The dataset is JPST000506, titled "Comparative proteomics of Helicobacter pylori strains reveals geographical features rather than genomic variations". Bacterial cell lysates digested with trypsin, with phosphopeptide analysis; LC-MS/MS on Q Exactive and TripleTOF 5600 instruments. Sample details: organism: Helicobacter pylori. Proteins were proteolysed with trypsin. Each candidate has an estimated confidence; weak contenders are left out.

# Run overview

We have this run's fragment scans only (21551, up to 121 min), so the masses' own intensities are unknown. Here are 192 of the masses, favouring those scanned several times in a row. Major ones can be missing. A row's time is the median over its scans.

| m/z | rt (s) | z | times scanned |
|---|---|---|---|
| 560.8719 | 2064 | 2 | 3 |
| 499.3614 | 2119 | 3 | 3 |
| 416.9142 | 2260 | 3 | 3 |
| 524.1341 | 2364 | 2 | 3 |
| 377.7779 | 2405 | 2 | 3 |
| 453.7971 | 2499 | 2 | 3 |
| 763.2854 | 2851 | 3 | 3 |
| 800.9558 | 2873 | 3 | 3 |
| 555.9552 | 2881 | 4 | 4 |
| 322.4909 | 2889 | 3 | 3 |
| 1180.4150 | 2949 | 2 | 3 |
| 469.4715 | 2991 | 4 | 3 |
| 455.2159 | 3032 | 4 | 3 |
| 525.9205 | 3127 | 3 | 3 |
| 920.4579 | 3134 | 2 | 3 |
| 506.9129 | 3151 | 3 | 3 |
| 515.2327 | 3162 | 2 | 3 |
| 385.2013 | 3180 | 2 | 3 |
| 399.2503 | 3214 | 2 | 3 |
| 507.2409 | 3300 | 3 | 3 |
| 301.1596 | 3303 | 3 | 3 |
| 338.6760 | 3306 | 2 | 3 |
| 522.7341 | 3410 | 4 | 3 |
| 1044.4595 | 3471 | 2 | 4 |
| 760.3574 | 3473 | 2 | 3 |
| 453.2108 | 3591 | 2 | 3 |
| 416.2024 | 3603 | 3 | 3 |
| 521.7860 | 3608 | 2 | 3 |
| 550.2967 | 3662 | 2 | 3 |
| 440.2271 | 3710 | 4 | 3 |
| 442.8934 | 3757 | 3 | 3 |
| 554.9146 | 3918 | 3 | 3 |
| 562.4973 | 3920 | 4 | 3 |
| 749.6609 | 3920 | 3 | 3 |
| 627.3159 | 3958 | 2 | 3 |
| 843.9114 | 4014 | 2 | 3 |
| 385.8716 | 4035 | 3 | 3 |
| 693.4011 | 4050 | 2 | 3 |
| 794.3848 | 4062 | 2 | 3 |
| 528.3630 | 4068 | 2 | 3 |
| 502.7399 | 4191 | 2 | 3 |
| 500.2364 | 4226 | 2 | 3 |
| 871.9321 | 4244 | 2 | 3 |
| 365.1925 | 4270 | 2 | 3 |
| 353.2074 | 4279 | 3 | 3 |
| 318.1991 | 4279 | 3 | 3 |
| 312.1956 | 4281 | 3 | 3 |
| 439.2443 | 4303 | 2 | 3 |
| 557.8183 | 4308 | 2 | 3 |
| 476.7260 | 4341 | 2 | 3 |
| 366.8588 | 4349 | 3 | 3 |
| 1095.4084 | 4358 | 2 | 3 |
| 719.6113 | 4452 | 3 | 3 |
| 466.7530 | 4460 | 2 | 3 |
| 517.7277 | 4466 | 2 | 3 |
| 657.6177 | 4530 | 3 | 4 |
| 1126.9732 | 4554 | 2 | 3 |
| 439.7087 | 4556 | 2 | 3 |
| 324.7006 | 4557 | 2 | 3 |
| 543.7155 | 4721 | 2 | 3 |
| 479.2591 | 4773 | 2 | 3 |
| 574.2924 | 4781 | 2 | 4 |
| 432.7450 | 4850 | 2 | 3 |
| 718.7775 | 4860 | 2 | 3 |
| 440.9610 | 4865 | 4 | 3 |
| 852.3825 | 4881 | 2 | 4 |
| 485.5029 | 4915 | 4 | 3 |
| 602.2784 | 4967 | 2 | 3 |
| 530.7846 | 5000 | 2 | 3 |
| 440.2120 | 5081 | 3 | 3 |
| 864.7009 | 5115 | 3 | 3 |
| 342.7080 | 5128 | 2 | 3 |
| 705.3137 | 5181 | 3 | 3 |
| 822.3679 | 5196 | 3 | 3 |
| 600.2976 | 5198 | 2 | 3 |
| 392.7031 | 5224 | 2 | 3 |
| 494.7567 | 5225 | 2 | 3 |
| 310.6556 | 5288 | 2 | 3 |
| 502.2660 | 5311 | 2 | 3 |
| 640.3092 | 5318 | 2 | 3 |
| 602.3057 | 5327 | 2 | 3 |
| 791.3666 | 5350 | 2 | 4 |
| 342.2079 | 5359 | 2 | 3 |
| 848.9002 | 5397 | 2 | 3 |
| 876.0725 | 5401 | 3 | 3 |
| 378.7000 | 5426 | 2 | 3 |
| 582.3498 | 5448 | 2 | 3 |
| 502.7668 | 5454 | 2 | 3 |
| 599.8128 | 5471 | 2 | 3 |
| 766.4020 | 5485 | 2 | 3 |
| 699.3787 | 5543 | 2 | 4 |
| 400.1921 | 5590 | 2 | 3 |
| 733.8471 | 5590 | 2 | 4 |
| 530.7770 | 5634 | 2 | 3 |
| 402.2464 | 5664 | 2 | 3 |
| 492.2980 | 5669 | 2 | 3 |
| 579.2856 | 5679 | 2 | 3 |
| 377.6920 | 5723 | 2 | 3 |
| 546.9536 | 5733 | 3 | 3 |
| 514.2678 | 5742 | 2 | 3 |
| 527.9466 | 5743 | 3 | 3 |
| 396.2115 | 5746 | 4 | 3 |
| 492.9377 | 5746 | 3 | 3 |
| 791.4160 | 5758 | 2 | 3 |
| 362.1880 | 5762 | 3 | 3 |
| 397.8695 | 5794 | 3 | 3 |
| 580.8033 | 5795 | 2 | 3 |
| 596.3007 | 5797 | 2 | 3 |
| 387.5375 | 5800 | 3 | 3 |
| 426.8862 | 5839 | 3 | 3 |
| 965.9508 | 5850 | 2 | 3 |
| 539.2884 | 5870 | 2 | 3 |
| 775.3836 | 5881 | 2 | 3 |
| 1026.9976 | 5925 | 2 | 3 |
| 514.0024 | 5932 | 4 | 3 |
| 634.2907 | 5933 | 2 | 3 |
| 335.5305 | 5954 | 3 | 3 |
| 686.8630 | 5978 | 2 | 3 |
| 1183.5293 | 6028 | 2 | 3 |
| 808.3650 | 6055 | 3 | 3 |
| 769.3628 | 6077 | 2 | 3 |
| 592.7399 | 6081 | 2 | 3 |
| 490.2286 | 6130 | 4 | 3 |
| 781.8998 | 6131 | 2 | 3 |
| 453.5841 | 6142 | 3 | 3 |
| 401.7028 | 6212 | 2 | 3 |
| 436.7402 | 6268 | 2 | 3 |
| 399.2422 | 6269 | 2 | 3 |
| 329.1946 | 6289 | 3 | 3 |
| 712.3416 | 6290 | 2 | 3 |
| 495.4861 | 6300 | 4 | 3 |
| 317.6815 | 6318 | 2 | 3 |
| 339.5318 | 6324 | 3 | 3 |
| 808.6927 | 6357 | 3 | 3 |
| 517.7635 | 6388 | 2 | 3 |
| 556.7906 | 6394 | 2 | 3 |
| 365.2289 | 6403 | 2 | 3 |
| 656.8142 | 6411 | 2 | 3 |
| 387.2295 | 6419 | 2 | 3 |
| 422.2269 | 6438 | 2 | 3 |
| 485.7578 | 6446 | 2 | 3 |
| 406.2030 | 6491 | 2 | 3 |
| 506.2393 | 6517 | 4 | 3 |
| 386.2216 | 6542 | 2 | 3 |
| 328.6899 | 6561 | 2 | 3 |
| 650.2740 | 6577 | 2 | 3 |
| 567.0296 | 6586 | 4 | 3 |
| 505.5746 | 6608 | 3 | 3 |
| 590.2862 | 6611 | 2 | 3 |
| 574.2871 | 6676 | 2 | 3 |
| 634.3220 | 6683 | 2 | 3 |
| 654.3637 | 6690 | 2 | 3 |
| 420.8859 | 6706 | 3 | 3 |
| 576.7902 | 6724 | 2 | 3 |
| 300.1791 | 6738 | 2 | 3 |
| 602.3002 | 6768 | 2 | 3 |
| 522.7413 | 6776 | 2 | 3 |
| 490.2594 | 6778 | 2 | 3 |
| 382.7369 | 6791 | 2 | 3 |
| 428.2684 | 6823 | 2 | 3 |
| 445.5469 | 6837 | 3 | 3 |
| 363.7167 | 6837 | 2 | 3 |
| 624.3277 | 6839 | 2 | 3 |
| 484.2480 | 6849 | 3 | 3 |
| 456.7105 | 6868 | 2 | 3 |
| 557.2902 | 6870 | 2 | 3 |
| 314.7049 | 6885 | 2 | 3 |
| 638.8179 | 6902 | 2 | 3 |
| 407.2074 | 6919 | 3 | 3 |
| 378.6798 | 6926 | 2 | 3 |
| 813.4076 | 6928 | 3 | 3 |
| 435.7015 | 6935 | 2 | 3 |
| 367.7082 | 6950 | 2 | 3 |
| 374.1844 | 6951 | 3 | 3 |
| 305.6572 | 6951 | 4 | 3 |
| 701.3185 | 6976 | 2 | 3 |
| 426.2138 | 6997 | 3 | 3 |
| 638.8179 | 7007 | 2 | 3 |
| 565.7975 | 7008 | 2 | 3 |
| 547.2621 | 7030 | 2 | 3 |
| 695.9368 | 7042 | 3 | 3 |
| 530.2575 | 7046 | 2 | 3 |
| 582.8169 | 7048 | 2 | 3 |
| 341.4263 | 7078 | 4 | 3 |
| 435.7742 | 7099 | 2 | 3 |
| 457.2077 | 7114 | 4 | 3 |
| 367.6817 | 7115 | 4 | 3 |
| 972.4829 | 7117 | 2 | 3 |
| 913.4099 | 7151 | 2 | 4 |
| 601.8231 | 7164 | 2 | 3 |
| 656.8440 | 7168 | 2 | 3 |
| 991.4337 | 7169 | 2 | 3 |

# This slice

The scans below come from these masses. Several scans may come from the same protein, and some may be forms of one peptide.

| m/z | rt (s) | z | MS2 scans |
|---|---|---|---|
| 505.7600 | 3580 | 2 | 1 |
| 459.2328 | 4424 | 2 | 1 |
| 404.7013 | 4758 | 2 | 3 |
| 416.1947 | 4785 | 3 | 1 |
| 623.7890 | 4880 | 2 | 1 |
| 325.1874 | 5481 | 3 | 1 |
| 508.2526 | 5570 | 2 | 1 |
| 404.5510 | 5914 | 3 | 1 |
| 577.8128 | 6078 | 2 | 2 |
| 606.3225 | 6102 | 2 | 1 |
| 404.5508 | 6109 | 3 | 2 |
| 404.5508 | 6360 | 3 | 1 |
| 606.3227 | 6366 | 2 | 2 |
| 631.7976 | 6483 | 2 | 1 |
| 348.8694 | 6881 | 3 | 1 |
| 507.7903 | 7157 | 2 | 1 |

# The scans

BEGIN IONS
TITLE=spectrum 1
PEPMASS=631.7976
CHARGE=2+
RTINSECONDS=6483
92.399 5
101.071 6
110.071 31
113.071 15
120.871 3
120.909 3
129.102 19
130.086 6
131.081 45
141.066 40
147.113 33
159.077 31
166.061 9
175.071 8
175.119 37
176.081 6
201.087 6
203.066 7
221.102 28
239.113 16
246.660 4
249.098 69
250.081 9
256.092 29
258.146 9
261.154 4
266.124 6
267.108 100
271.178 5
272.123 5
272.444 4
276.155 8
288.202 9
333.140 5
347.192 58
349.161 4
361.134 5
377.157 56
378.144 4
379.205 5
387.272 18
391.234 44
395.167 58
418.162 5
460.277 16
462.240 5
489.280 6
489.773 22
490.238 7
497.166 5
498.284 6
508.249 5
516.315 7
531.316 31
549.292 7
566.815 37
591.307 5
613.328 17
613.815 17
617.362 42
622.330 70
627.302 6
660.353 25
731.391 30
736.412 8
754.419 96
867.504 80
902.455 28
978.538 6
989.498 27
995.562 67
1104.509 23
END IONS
Peak annotations:
| m/z | ion |
|---|---|
| 147.113 | y1 +K |
| 276.155 | y2 +E |
| 347.192 | y3 +A |
| 460.277 | y4 +I |
| 531.316 | y5 +A |
| 660.353 | y6 +E |
| 731.391 | y7 +A |
| 902.455 | y9 +GN |
| 989.498 | y10 +S |
| 1104.509 | y11 +D |
| 159.077 | b2 +GT |
| 361.134 | b4 +DS |
| 418.162 | b5 +G |
| 129.102 | y1-H2O |
| 130.086 | y1-NH3 |
| 258.146 | y2-H2O |
| 141.066 | b2-H2O |
| 256.092 | b3-H2O |
| 131.081 | a2 |
| 333.140 | a4 |
| 272.123 | int. AEA |
Best candidate: GTDSGNAEAIAEK (firm, 99%)
Source protein: Flavodoxin (fldA, Q9ZK53)

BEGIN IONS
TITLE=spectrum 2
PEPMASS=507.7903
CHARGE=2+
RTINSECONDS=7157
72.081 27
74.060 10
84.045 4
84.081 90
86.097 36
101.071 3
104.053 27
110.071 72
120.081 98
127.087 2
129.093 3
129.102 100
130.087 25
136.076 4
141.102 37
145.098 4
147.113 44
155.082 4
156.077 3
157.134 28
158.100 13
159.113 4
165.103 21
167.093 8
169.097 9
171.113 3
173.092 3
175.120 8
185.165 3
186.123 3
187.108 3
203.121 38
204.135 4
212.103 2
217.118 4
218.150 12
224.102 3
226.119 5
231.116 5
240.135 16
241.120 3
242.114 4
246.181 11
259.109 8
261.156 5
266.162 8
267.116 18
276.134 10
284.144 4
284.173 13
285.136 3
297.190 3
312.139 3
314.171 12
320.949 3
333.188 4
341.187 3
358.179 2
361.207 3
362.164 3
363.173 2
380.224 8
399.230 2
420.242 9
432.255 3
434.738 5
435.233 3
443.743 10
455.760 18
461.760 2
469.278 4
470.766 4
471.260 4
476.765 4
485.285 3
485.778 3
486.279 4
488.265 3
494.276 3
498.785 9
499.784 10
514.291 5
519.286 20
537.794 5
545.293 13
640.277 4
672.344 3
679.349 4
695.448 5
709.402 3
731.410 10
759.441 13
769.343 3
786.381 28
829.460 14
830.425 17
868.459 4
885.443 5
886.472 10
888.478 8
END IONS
Peak annotations: no ion series assigned
Best candidate: none found

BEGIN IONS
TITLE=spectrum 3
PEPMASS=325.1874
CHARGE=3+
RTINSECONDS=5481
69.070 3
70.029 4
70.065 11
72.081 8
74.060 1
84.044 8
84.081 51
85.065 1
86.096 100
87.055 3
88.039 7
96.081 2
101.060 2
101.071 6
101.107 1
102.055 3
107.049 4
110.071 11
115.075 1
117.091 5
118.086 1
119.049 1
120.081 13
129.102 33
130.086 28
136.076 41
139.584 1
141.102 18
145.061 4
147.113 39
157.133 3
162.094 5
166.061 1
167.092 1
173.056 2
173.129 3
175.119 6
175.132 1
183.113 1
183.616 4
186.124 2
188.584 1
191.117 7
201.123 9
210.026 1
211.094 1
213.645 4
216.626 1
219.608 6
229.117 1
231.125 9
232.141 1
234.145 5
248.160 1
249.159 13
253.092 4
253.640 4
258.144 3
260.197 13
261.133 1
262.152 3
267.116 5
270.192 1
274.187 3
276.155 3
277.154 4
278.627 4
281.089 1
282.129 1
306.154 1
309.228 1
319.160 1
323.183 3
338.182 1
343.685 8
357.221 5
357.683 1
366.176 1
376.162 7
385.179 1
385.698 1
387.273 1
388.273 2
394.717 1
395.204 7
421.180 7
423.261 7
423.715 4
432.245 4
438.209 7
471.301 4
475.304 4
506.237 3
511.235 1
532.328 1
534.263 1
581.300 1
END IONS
Peak annotations:
| m/z | ion |
|---|---|
| 147.113 | y1 +K |
| 74.060 | y1 2+ |
| 260.197 | y2 +I |
| 423.261 | y3 +Y |
| 394.717 | y6 2+ +HDL |
| 186.124 | b1 +(cam)-K |
| 323.183 | b2 +H |
| 162.094 | b2 2+ |
| 438.209 | b3 +D |
| 219.608 | b3 2+ |
| 357.683 | b5 2+ +LY |
| 129.102 | y1-H2O |
| 130.086 | y1-NH3 |
| 306.154 | b2-NH3 |
| 421.180 | b3-NH3 |
| 211.094 | b3-NH3 2+ |
| 534.263 | b4-NH3 |
| 201.123 | int. DL-CO |
| 229.117 | int. DL |
| 249.159 | int. LY-CO |
| 253.092 | int. HD |
| 277.154 | int. LY |
| 366.176 | int. HDL |
| 84.081 | imm. K-NH3 |
| 86.096 | imm. L/I |
| 88.039 | imm. D |
| 101.107 | imm. K |
| 110.071 | imm. H |
| 136.076 | imm. Y |
Best candidate: (cam)-KHDLYIK (tentative, 60%) or K(cam)HDLYIK (speculative, 25%)
The fragments leave the site open.
Source protein: tRNA-specific 2-thiouridylase MnmA (mnmA, Q9ZJQ0)

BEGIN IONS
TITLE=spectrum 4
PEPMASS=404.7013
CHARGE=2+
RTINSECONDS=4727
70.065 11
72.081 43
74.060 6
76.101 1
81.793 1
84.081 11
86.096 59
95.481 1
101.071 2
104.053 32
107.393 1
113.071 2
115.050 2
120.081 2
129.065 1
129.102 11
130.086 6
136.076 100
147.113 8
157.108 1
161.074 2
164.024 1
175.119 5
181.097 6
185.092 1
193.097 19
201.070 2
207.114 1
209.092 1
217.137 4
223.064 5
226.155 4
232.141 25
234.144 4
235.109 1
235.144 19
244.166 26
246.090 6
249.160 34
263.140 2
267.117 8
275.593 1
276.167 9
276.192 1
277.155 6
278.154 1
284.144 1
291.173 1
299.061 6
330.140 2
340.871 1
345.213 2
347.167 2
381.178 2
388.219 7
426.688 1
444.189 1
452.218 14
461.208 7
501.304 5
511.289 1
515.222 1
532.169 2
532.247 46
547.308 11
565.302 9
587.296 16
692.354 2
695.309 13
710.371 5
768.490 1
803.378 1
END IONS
Peak annotations:
| m/z | ion |
|---|---|
| 175.119 | y1 +R |
| 232.141 | y2 +G |
| 347.167 | y3 +D |
| 461.208 | y4 +N |
| 532.247 | y5 +A |
| 695.309 | y6 +Y |
| 277.155 | b2 +LY |
| 157.108 | y1-H2O |
| 330.140 | y3-NH3 |
| 515.222 | y5-NH3 |
| 249.160 | a2 |
| 207.114 | int. YA-CO |
| 235.109 | int. YA |
| 86.096 | imm. L/I |
| 136.076 | imm. Y |
Best candidate: LYANDGR (firm, 99%)
Source protein: a variant or close relative of NAD(P)H-dependent oxidoreductase (F7218_07480, A0A5M8VN75)

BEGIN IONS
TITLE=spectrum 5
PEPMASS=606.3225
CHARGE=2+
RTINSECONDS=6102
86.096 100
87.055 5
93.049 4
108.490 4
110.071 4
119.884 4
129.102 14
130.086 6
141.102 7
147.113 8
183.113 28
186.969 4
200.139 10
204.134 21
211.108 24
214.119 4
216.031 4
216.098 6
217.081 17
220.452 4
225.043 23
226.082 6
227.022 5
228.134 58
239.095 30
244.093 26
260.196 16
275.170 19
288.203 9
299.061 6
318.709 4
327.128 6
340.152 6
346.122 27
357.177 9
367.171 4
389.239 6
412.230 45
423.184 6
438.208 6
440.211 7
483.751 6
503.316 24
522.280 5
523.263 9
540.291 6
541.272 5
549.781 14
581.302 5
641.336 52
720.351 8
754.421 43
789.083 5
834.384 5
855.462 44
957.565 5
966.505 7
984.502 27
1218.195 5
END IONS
Peak annotations:
| m/z | ion |
|---|---|
| 147.113 | y1 +K |
| 412.230 | y3 +H(cam)A |
| 540.291 | y4 +Q |
| 641.336 | y5 +T |
| 754.421 | y6 +L |
| 855.462 | y7 +T |
| 984.502 | y8 +E |
| 549.781 | y9 2+ +N |
| 228.134 | b2 +LN |
| 357.177 | b3 +E |
| 129.102 | y1-H2O |
| 130.086 | y1-NH3 |
| 522.280 | y4-H2O |
| 523.263 | y4-NH3 |
| 966.505 | y8-H2O |
| 483.751 | y8-H2O 2+ |
| 541.272 | y9-NH3 2+ |
| 211.108 | b2-NH3 |
| 340.152 | b3-NH3 |
| 440.211 | b4-H2O |
| 200.139 | a2 |
| 216.098 | int. NE-CO |
| 226.082 | int. NE-H2O |
| 244.093 | int. NE |
| 86.096 | imm. L/I |
| 87.055 | imm. N |
| 110.071 | imm. H |
Best candidate: LNETLTQH(cam)AK (tentative, 60%)
Source protein: a variant or close relative of NAD(P)H-dependent oxidoreductase (F7218_07480, A0A5M8VN75), if the peptide is right

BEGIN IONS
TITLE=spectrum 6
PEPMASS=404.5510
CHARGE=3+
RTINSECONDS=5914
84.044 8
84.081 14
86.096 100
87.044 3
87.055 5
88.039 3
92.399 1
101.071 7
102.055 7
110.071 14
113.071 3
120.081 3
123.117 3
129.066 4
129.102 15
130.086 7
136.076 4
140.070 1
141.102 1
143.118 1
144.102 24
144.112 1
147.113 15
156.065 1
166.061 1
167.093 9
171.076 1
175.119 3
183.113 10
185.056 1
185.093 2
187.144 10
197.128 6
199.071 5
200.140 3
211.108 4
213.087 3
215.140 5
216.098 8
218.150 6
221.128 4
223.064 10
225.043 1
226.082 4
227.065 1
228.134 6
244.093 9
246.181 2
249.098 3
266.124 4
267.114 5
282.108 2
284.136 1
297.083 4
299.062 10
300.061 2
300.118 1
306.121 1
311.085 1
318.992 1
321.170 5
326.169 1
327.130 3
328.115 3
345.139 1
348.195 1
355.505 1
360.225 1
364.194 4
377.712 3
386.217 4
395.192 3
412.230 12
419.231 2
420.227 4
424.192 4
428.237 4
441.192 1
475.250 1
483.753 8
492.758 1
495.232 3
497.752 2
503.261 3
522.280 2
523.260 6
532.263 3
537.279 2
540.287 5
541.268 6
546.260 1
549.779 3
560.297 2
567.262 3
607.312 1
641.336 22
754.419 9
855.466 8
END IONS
Peak annotations:
| m/z | ion |
|---|---|
| 147.113 | y1 +K |
| 218.150 | y2 +A |
| 412.230 | y3 +H(cam) |
| 540.287 | y4 +Q |
| 641.336 | y5 +T |
| 321.170 | y5 2+ |
| 754.419 | y6 +L |
| 377.712 | y6 2+ |
| 855.466 | y7 +T |
| 428.237 | y7 2+ |
| 492.758 | y8 2+ +E |
| 549.779 | y9 2+ +N |
| 228.134 | b2 +LN |
| 497.752 | b8 2+ |
| 129.102 | y1-H2O |
| 130.086 | y1-NH3 |
| 522.280 | y4-H2O |
| 523.260 | y4-NH3 |
| 419.231 | y7-H2O 2+ |
| 483.753 | y8-H2O 2+ |
| 541.268 | y9-NH3 2+ |
| 211.108 | b2-NH3 |
| 200.140 | a2 |
| 187.144 | int. TL-CO |
| 197.128 | int. TL-H2O |
| 215.140 | int. TL |
| 216.098 | int. NE-CO |
| 226.082 | int. NE-H2O |
| 244.093 | int. NE |
| 266.124 | int. H(cam)A |
| 327.130 | int. NET-H2O |
| 345.139 | int. NET |
| 424.192 | int. TQH(cam) |
| 495.232 | int. TQH(cam)A |
| 537.279 | int. LTQH(cam) |
| 84.044 | imm. E-H2O |
| 84.081 | imm. K-NH3 |
| 86.096 | imm. L/I |
| 87.055 | imm. N |
| 101.071 | imm. Q |
| 102.055 | imm. E |
| 110.071 | imm. H |
Best candidate: LNETLTQH(cam)AK (good, 90%)
Source protein: a variant or close relative of NAD(P)H-dependent oxidoreductase (F7218_07480, A0A5M8VN75)

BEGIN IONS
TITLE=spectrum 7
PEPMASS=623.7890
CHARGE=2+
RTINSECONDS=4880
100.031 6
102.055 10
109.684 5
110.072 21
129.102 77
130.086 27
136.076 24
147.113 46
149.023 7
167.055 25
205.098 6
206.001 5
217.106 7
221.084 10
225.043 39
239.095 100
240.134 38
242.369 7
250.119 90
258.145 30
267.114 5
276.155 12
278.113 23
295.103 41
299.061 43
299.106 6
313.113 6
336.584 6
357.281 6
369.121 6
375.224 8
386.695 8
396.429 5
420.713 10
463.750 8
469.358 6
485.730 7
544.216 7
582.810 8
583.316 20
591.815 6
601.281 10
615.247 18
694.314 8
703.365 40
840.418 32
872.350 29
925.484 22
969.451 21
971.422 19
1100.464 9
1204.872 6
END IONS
Peak annotations:
| m/z | ion |
|---|---|
| 147.113 | y1 +K |
| 276.155 | y2 +E |
| 375.224 | y3 +V |
| 703.365 | y6 +AQE |
| 840.418 | y7 +H |
| 420.713 | y7 2+ |
| 969.451 | y8 +E |
| 278.113 | b2 +(cam)-GY |
| 544.216 | b4 +EH |
| 615.247 | b5 +A |
| 872.350 | b7 +QE |
| 971.422 | b8 +V |
| 1100.464 | b9 +E |
| 129.102 | y1-H2O |
| 130.086 | y1-NH3 |
| 258.145 | y2-H2O |
| 250.119 | a2 |
| 102.055 | imm. E |
| 110.072 | imm. H |
| 136.076 | imm. Y |
Best candidate: (cam)-GYEHAQEVEK (tentative, 55%)
Source protein: a variant or close relative of NAD(P)H-dependent oxidoreductase (F7218_07480, A0A5M8VN75), if the peptide is right

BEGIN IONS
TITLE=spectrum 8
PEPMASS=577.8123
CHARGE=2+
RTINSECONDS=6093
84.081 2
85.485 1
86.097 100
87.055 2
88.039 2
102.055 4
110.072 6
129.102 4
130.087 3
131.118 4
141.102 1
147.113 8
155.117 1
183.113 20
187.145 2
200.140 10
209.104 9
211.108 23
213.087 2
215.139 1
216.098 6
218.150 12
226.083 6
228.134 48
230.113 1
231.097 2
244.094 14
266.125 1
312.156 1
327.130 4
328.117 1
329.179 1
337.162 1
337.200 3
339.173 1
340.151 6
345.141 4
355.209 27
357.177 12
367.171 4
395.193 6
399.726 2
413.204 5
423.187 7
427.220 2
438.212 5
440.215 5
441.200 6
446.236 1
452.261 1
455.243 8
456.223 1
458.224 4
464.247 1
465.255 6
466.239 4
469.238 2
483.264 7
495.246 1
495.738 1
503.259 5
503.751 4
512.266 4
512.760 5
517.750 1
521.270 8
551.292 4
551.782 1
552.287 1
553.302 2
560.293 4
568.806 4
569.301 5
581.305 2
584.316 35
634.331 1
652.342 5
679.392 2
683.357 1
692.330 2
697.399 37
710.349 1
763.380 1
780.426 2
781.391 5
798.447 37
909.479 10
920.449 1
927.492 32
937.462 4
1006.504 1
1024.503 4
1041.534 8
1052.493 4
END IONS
Relative to scan 6, this peptide measures about 57.02 Da lighter. Recurring here: that scan's b2, y1 and y2. Shifted by that mass, divided by the ion's charge: scan 6's b8 2+ to 469.238, y3 to 355.209, y4 to 483.264, y5 to 584.316, y6 to 697.399.
Peak annotations:
| m/z | ion |
|---|---|
| 147.113 | y1 +K |
| 218.150 | y2 +A |
| 355.209 | y3 +H |
| 483.264 | y4 +Q |
| 584.316 | y5 +T |
| 697.399 | y6 +L |
| 798.447 | y7 +T |
| 399.726 | y7 2+ |
| 927.492 | y8 +E |
| 464.247 | y8 2+ |
| 1041.534 | y9 +N |
| 521.270 | y9 2+ |
| 228.134 | b2 +LN |
| 357.177 | b3 +E |
| 458.224 | b4 +T |
| 469.238 | b8 2+ |
| 129.102 | y1-H2O |
| 130.087 | y1-NH3 |
| 337.200 | y3-H2O |
| 465.255 | y4-H2O |
| 466.239 | y4-NH3 |
| 679.392 | y6-H2O |
| 909.479 | y8-H2O |
| 455.243 | y8-H2O 2+ |
| 1024.503 | y9-NH3 |
| 512.266 | y9-H2O 2+ |
| 512.760 | y9-NH3 2+ |
| 211.108 | b2-NH3 |
| 340.151 | b3-NH3 |
| 440.215 | b4-H2O |
| 441.200 | b4-NH3 |
| 553.302 | b5-H2O |
| 920.449 | b8-NH3 |
| 200.140 | a2 |
| 329.179 | a3 |
| 568.806 | parent-H2O 2+ |
| 569.301 | parent-NH3 2+ |
| 187.145 | int. TL-CO |
| 209.104 | int. HA |
| 213.087 | int. ET-H2O |
| 215.139 | int. TL |
| 216.098 | int. NE-CO |
| 226.083 | int. NE-H2O |
| 230.113 | int. TQ |
| 231.097 | int. ET |
| 244.094 | int. NE |
| 266.125 | int. QH |
| 327.130 | int. NET-H2O |
| 337.162 | int. QHA |
| 345.141 | int. NET |
| 367.171 | int. TQH |
| 438.212 | int. TQHA |
| 84.081 | imm. K-NH3 |
| 86.097 | imm. L/I |
| 87.055 | imm. N |
| 102.055 | imm. E |
| 110.072 | imm. H |
Best candidate: LNETLTQHAK (firm, 99%)
Source protein: a variant or close relative of NAD(P)H-dependent oxidoreductase (F7218_07480, A0A5M8VN75)

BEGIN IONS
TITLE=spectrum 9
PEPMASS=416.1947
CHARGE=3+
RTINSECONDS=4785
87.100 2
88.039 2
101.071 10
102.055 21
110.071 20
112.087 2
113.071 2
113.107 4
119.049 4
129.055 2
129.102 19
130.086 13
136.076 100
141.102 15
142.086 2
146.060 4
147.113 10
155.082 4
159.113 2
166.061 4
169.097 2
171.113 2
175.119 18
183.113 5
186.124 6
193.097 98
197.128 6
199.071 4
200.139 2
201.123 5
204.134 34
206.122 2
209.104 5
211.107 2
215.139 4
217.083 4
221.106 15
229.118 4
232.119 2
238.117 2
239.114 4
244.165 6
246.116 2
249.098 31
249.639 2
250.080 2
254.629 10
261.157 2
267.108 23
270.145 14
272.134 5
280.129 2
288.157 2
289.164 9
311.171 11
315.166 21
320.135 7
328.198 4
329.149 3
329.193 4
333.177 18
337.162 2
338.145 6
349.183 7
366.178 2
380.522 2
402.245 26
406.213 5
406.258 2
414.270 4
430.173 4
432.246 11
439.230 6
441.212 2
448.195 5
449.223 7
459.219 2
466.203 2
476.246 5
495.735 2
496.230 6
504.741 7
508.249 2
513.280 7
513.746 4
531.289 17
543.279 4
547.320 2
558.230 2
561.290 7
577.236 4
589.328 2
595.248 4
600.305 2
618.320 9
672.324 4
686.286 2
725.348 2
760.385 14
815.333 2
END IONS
Peak annotations:
| m/z | ion |
|---|---|
| 147.113 | y1 +K |
| 333.177 | y2 +E(cam) |
| 432.246 | y3 +V |
| 561.290 | y4 +E |
| 760.385 | y6 +AQ |
| 449.223 | y7 2+ +H |
| 513.746 | y8 2+ +E |
| 558.230 | b5 |
| 686.286 | b6 +Q |
| 815.333 | b7 +E |
| 129.102 | y1-H2O |
| 130.086 | y1-NH3 |
| 315.166 | y2-H2O |
| 543.279 | y4-H2O |
| 672.324 | y5-NH3 |
| 504.741 | y8-H2O 2+ |
| 193.097 | a2 |
| 201.123 | int. EV-CO |
| 209.104 | int. HA |
| 211.107 | int. EV-H2O |
| 229.118 | int. EV |
| 239.114 | int. EH-CO |
| 249.098 | int. EH-H2O |
| 267.108 | int. EH |
| 320.135 | int. EHA-H2O |
| 329.149 | int. AQE |
| 337.162 | int. HAQ |
| 338.145 | int. EHA |
| 430.173 | int. YEH |
| 466.203 | int. EHAQ |
| 101.071 | imm. Q |
| 102.055 | imm. E |
| 110.071 | imm. H |
| 136.076 | imm. Y |
Best candidate: GYEHAQEVE(cam)K (fair, 75%)
Source protein: a variant or close relative of NAD(P)H-dependent oxidoreductase (F7218_07480, A0A5M8VN75), if the peptide is right

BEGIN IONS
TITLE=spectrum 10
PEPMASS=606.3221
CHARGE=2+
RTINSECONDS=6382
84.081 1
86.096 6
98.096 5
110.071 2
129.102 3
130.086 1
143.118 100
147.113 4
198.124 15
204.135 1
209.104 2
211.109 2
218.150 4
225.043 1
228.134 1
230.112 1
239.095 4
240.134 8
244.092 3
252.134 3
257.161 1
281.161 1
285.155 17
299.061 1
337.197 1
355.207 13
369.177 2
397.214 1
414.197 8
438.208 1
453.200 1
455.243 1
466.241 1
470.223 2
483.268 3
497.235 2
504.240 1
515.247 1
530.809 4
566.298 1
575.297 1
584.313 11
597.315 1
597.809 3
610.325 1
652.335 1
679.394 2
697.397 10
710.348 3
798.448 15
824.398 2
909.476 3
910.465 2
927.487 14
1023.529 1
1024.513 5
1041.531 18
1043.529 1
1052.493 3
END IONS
Against scan 8, the neutral mass is about 57.02 Da heavier. Recurring here: scan 8's y2, y3, y4, y5, y6, y7, y8 and y9. Shifted by that mass: that scan's b2 to 285.155, b3 to 414.197, b4 to 515.247.
Peak annotations:
| m/z | ion |
|---|---|
| 147.113 | y1 +K |
| 218.150 | y2 +A |
| 355.207 | y3 +H |
| 483.268 | y4 +Q |
| 584.313 | y5 +T |
| 697.397 | y6 +L |
| 798.448 | y7 +T |
| 927.487 | y8 +E |
| 1041.531 | y9 +N |
| 285.155 | b2 +(cam)-LN |
| 414.197 | b3 +E |
| 515.247 | b4 +T |
| 129.102 | y1-H2O |
| 130.086 | y1-NH3 |
| 337.197 | y3-H2O |
| 466.241 | y4-NH3 |
| 566.298 | y5-H2O |
| 679.394 | y6-H2O |
| 909.476 | y8-H2O |
| 910.465 | y8-NH3 |
| 455.243 | y8-H2O 2+ |
| 1023.529 | y9-H2O |
| 1024.513 | y9-NH3 |
| 497.235 | b4-H2O |
| 610.325 | b5-H2O |
| 143.118 | a1 |
| 257.161 | a2 |
| 597.315 | parent-H2O 2+ |
| 597.809 | parent-NH3 2+ |
| 209.104 | int. HA |
| 230.112 | int. TQ |
| 244.092 | int. NE |
| 438.208 | int. TQHA |
| 84.081 | imm. K-NH3 |
| 86.096 | imm. L/I |
| 110.071 | imm. H |
Best candidate: (cam)-LNETLTQHAK (fair, 80%)
Source protein: a variant or close relative of NAD(P)H-dependent oxidoreductase (F7218_07480, A0A5M8VN75), if the peptide is right

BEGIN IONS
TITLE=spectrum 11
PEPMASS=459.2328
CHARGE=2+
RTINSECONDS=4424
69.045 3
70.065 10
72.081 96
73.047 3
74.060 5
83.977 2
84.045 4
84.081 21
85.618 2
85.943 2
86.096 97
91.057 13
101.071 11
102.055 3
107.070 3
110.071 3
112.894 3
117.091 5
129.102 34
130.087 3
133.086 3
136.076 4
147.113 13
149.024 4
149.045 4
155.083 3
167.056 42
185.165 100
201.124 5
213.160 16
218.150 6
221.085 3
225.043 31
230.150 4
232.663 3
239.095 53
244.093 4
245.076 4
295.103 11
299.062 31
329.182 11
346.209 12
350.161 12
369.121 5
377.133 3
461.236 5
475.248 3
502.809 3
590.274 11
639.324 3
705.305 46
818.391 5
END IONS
Peak annotations:
| m/z | ion |
|---|---|
| 147.113 | y1 +K |
| 218.150 | y2 +A |
| 346.209 | y3 +Q |
| 461.236 | y4 +D |
| 590.274 | y5 +E |
| 705.305 | y6 +D |
| 818.391 | y7 +I |
| 213.160 | b2 +VI |
| 129.102 | y1-H2O |
| 130.087 | y1-NH3 |
| 201.124 | y2-NH3 |
| 329.182 | y3-NH3 |
| 185.165 | a2 |
| 244.093 | int. DQ |
| 245.076 | int. DE |
| 72.081 | imm. V |
| 84.045 | imm. E-H2O |
| 84.081 | imm. K-NH3 |
| 86.096 | imm. L/I |
| 101.071 | imm. Q |
| 102.055 | imm. E |
Best candidate: VIDEDQAK (firm, 99%)
Source protein: 3-deoxy-manno-octulosonate cytidylyltransferase (kdsB, A0AAW8XCN6)

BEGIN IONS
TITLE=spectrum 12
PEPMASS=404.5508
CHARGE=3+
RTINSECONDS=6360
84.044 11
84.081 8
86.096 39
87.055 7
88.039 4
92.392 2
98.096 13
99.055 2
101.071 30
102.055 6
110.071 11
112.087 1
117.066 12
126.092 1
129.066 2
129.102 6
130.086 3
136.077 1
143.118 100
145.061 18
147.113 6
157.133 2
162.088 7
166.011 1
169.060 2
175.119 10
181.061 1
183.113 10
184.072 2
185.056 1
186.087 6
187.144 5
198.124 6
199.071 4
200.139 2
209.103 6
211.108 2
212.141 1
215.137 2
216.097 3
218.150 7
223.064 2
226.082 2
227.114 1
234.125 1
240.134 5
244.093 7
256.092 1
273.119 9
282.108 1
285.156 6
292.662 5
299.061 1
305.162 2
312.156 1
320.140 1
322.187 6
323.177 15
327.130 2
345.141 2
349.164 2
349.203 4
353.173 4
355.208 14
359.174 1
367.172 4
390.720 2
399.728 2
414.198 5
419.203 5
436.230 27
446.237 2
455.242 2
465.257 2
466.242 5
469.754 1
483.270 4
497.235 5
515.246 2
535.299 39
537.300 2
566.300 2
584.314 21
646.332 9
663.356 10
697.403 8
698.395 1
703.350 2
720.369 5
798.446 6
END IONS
Compared with scan 8, this peptide measures about 57.02 Da heavier. Shared peaks include that scan's y1, y2, y3, y4, y5, y6, y7 and y7 2+. Moved by the same mass: that scan's b2 to 285.156, b3 to 414.198, b4 to 515.246.
Peak annotations:
| m/z | ion |
|---|---|
| 147.113 | y1 +K |
| 218.150 | y2 +A |
| 355.208 | y3 +H |
| 483.270 | y4 +Q |
| 584.314 | y5 +T |
| 292.662 | y5 2+ |
| 697.403 | y6 +L |
| 349.203 | y6 2+ |
| 798.446 | y7 +T |
| 399.728 | y7 2+ |
| 285.156 | b2 +(cam)-LN |
| 414.198 | b3 +E |
| 515.246 | b4 +T |
| 129.102 | y1-H2O |
| 130.086 | y1-NH3 |
| 200.139 | y2-H2O |
| 465.257 | y4-H2O |
| 466.242 | y4-NH3 |
| 566.300 | y5-H2O |
| 390.720 | y7-H2O 2+ |
| 455.242 | y8-H2O 2+ |
| 497.235 | b4-H2O |
| 143.118 | a1 |
| 187.144 | int. TL-CO |
| 209.103 | int. HA |
| 215.137 | int. TL |
| 216.097 | int. NE-CO |
| 226.082 | int. NE-H2O |
| 244.093 | int. NE |
| 327.130 | int. NET-H2O |
| 345.141 | int. NET |
| 349.164 | int. TQH-H2O |
| 367.172 | int. TQH |
| 84.044 | imm. E-H2O |
| 84.081 | imm. K-NH3 |
| 86.096 | imm. L/I |
| 87.055 | imm. N |
| 101.071 | imm. Q |
| 102.055 | imm. E |
| 110.071 | imm. H |
Best candidate: (cam)-LNETLTQHAK (fair, 75%)
Source protein: a variant or close relative of NAD(P)H-dependent oxidoreductase (F7218_07480, A0A5M8VN75), if the peptide is right

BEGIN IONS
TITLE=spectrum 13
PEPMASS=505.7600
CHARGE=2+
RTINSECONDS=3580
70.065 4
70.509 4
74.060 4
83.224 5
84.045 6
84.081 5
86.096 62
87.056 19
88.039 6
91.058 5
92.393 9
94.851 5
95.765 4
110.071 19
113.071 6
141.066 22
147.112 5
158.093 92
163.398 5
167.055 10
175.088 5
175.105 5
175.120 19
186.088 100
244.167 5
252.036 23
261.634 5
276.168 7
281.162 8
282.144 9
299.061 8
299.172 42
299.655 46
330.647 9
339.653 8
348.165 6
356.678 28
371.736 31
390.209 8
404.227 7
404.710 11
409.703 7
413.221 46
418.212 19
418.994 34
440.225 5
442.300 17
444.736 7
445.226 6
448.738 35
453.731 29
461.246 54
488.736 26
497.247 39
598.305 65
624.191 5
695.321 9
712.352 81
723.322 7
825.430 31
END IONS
Peak annotations:
| m/z | ion |
|---|---|
| 175.120 | y1 +R |
| 276.168 | y2 +T |
| 390.209 | y3 +N |
| 461.246 | y4 +A |
| 598.305 | y5 +H |
| 299.655 | y5 2+ |
| 712.352 | y6 +N |
| 356.678 | y6 2+ |
| 825.430 | y7 +L |
| 448.738 | y8 2+ +A |
| 186.088 | b2 +NA |
| 299.172 | b3 +L |
| 413.221 | b4 +N |
| 695.321 | y6-NH3 |
| 348.165 | y6-NH3 2+ |
| 404.710 | y7-NH3 2+ |
| 440.225 | y8-NH3 2+ |
| 281.162 | b3-H2O |
| 282.144 | b3-NH3 |
| 409.703 | b8-H2O 2+ |
| 87.056 | a1 |
| 158.093 | a2 |
| 497.247 | parent-NH3 2+ |
| 74.060 | imm. T |
| 86.096 | imm. L/I |
| 110.071 | imm. H |
Best candidate: NALNHANTR (firm, 99%)
Source protein: Glucose-6-phosphate 1-dehydrogenase (zwf, P56110)

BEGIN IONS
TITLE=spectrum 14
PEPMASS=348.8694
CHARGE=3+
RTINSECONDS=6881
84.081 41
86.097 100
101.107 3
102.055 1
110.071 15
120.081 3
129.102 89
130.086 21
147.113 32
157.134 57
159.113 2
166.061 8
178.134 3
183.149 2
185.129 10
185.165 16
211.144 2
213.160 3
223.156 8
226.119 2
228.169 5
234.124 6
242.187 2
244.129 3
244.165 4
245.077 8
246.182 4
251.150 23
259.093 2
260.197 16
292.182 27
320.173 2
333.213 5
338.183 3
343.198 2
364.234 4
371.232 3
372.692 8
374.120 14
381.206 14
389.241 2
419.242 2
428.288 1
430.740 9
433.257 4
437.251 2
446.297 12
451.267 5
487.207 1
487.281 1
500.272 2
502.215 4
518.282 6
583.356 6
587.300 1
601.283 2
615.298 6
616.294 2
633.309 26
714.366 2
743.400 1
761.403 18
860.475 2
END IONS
Peak annotations:
| m/z | ion |
|---|---|
| 147.113 | y1 +K |
| 260.197 | y2 +I |
| 389.241 | y3 +E |
| 518.282 | y4 +E |
| 633.309 | y5 +D |
| 761.403 | y6 +K |
| 381.206 | y6 2+ |
| 860.475 | y7 +V |
| 430.740 | y7 2+ |
| 487.281 | y8 2+ +L |
| 185.129 | b2 +AL |
| 129.102 | y1-H2O |
| 130.086 | y1-NH3 |
| 242.187 | y2-H2O |
| 371.232 | y3-H2O |
| 500.272 | y4-H2O |
| 615.298 | y5-H2O |
| 743.400 | y6-H2O |
| 372.692 | y6-NH3 2+ |
| 320.173 | b6-NH3 2+ |
| 157.134 | a2 |
| 343.198 | parent-NH3 3+ |
| 185.165 | int. LV-CO |
| 213.160 | int. LV |
| 228.169 | int. VK |
| 244.129 | int. KD |
| 245.077 | int. DE |
| 259.093 | int. EE |
| 374.120 | int. DEE |
| 487.207 | int. DEEI |
| 502.215 | int. KDEE |
| 84.081 | imm. K-NH3 |
| 86.097 | imm. L/I |
| 101.107 | imm. K |
| 102.055 | imm. E |
Best candidate: ALVKDEEIK (firm, 99%)
Source protein: Methionyl-tRNA formyltransferase (fmt, A0A7K1P195)

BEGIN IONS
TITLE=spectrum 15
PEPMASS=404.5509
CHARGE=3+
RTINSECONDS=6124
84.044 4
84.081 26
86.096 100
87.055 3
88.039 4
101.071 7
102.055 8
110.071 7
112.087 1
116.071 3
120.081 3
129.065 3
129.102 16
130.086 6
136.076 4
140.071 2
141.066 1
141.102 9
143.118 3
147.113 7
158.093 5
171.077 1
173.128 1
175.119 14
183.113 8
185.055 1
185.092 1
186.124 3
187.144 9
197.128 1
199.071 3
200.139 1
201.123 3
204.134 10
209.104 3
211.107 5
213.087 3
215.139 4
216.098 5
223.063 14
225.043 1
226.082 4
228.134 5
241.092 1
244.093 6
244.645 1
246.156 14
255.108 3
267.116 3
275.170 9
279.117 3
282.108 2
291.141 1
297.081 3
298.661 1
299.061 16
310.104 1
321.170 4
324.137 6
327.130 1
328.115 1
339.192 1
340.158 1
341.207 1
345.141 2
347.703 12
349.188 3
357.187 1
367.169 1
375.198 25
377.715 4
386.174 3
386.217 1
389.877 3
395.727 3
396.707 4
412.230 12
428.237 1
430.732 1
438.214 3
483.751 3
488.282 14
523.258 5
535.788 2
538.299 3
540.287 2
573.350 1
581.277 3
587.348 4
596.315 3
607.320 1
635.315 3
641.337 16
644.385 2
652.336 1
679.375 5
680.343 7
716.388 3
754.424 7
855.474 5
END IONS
The same precursor as scan 6, but 4 min later. The peaks in common include scan 6's y3, y4, y5, y5 2+, y6, y6 2+, y7 and y7 2+.
Peak annotations:
| m/z | ion |
|---|---|
| 147.113 | y1 +K |
| 412.230 | y3 +H(cam)A |
| 540.287 | y4 +Q |
| 641.337 | y5 +T |
| 321.170 | y5 2+ |
| 754.424 | y6 +L |
| 377.715 | y6 2+ |
| 855.474 | y7 +T |
| 428.237 | y7 2+ |
| 228.134 | b2 +LN |
| 129.102 | y1-H2O |
| 130.086 | y1-NH3 |
| 201.123 | y2-NH3 |
| 523.258 | y4-NH3 |
| 483.751 | y8-H2O 2+ |
| 211.107 | b2-NH3 |
| 200.139 | a2 |
| 327.130 | int. NET-H2O |
| 345.141 | int. NET |
| 84.044 | imm. E-H2O |
| 84.081 | imm. K-NH3 |
| 86.096 | imm. L/I |
| 87.055 | imm. N |
| 101.071 | imm. Q |
| 102.055 | imm. E |
| 110.071 | imm. H |
Best candidate: LNETLTQH(cam)AK (fair, 70%)
Source protein: a variant or close relative of NAD(P)H-dependent oxidoreductase (F7218_07480, A0A5M8VN75), if the peptide is right

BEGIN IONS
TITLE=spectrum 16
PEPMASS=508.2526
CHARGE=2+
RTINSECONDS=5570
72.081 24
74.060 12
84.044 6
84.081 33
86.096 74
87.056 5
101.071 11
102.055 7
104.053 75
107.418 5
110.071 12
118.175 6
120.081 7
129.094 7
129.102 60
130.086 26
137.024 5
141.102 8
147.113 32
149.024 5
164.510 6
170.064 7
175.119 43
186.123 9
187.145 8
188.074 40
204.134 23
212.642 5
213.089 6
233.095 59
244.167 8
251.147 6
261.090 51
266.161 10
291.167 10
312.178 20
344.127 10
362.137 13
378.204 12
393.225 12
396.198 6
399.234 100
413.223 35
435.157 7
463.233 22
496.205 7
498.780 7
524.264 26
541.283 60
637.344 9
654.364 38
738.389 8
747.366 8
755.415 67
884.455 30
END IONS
Peak annotations:
| m/z | ion |
|---|---|
| 175.119 | y1 +R |
| 312.178 | y2 +H |
| 413.223 | y3 +T |
| 541.283 | y4 +Q |
| 654.364 | y5 +L |
| 755.415 | y6 +T |
| 884.455 | y7 +E |
| 261.090 | b2 +ME |
| 362.137 | b3 +T |
| 396.198 | y3-NH3 |
| 524.264 | y4-NH3 |
| 637.344 | y5-NH3 |
| 738.389 | y6-NH3 |
| 344.127 | b3-H2O |
| 233.095 | a2 |
| 74.060 | imm. T |
| 84.044 | imm. E-H2O |
| 86.096 | imm. L/I |
| 101.071 | imm. Q |
| 102.055 | imm. E |
| 104.053 | imm. M |
| 110.071 | imm. H |
Best candidate: METLQTHR (firm, 99%)
Source protein: Type II/IV secretion system ATPase subunit (RGC53_06875, A0AAW8XFG8)

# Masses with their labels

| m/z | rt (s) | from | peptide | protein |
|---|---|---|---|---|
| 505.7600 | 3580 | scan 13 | NALNHANTR | zwf |
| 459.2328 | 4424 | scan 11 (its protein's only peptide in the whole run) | VIDEDQAK | kdsB (rests on one peptide) |
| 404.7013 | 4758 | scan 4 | LYANDGR | a variant or close relative of NAD(P)H-dependent oxidoreductase (A0A5M8VN75) |
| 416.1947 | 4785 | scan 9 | GYEHAQEVE(cam)K (uncertain) | a variant or close relative of NAD(P)H-dependent oxidoreductase (A0A5M8VN75), if the peptide is right |
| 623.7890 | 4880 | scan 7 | (cam)-GYEHAQEVEK (uncertain) | a variant or close relative of NAD(P)H-dependent oxidoreductase (A0A5M8VN75), if the peptide is right |
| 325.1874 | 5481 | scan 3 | (cam)-KHDLYIK (site uncertain) | mnmA |
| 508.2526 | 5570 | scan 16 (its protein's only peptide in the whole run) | METLQTHR | Type II/IV secretion system ATPase subunit (A0AAW8XFG8) (rests on one peptide) |
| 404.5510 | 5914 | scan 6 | LNETLTQH(cam)AK | a variant or close relative of NAD(P)H-dependent oxidoreductase (A0A5M8VN75) |
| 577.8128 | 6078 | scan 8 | LNETLTQHAK | a variant or close relative of NAD(P)H-dependent oxidoreductase (A0A5M8VN75) |
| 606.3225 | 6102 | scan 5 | LNETLTQH(cam)AK (uncertain) | a variant or close relative of NAD(P)H-dependent oxidoreductase (A0A5M8VN75), if the peptide is right |
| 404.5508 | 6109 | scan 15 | LNETLTQH(cam)AK (uncertain) | a variant or close relative of NAD(P)H-dependent oxidoreductase (A0A5M8VN75), if the peptide is right |
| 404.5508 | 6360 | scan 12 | (cam)-LNETLTQHAK (uncertain) | a variant or close relative of NAD(P)H-dependent oxidoreductase (A0A5M8VN75), if the peptide is right |
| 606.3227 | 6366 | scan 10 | (cam)-LNETLTQHAK (uncertain) | a variant or close relative of NAD(P)H-dependent oxidoreductase (A0A5M8VN75), if the peptide is right |
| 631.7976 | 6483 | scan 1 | GTDSGNAEAIAEK | fldA |
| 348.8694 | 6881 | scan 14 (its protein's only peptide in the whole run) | ALVKDEEIK | fmt (rests on one peptide) |
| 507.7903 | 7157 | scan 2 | no label | - |

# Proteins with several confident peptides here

- Scans 4, 6 and 8: 2 peptides of NAD(P)H-dependent oxidoreductase (F7218_07480, A0A5M8VN75) or of its close relatives. Scans 5, 7, 9, 10, 12 and 15 may belong here too.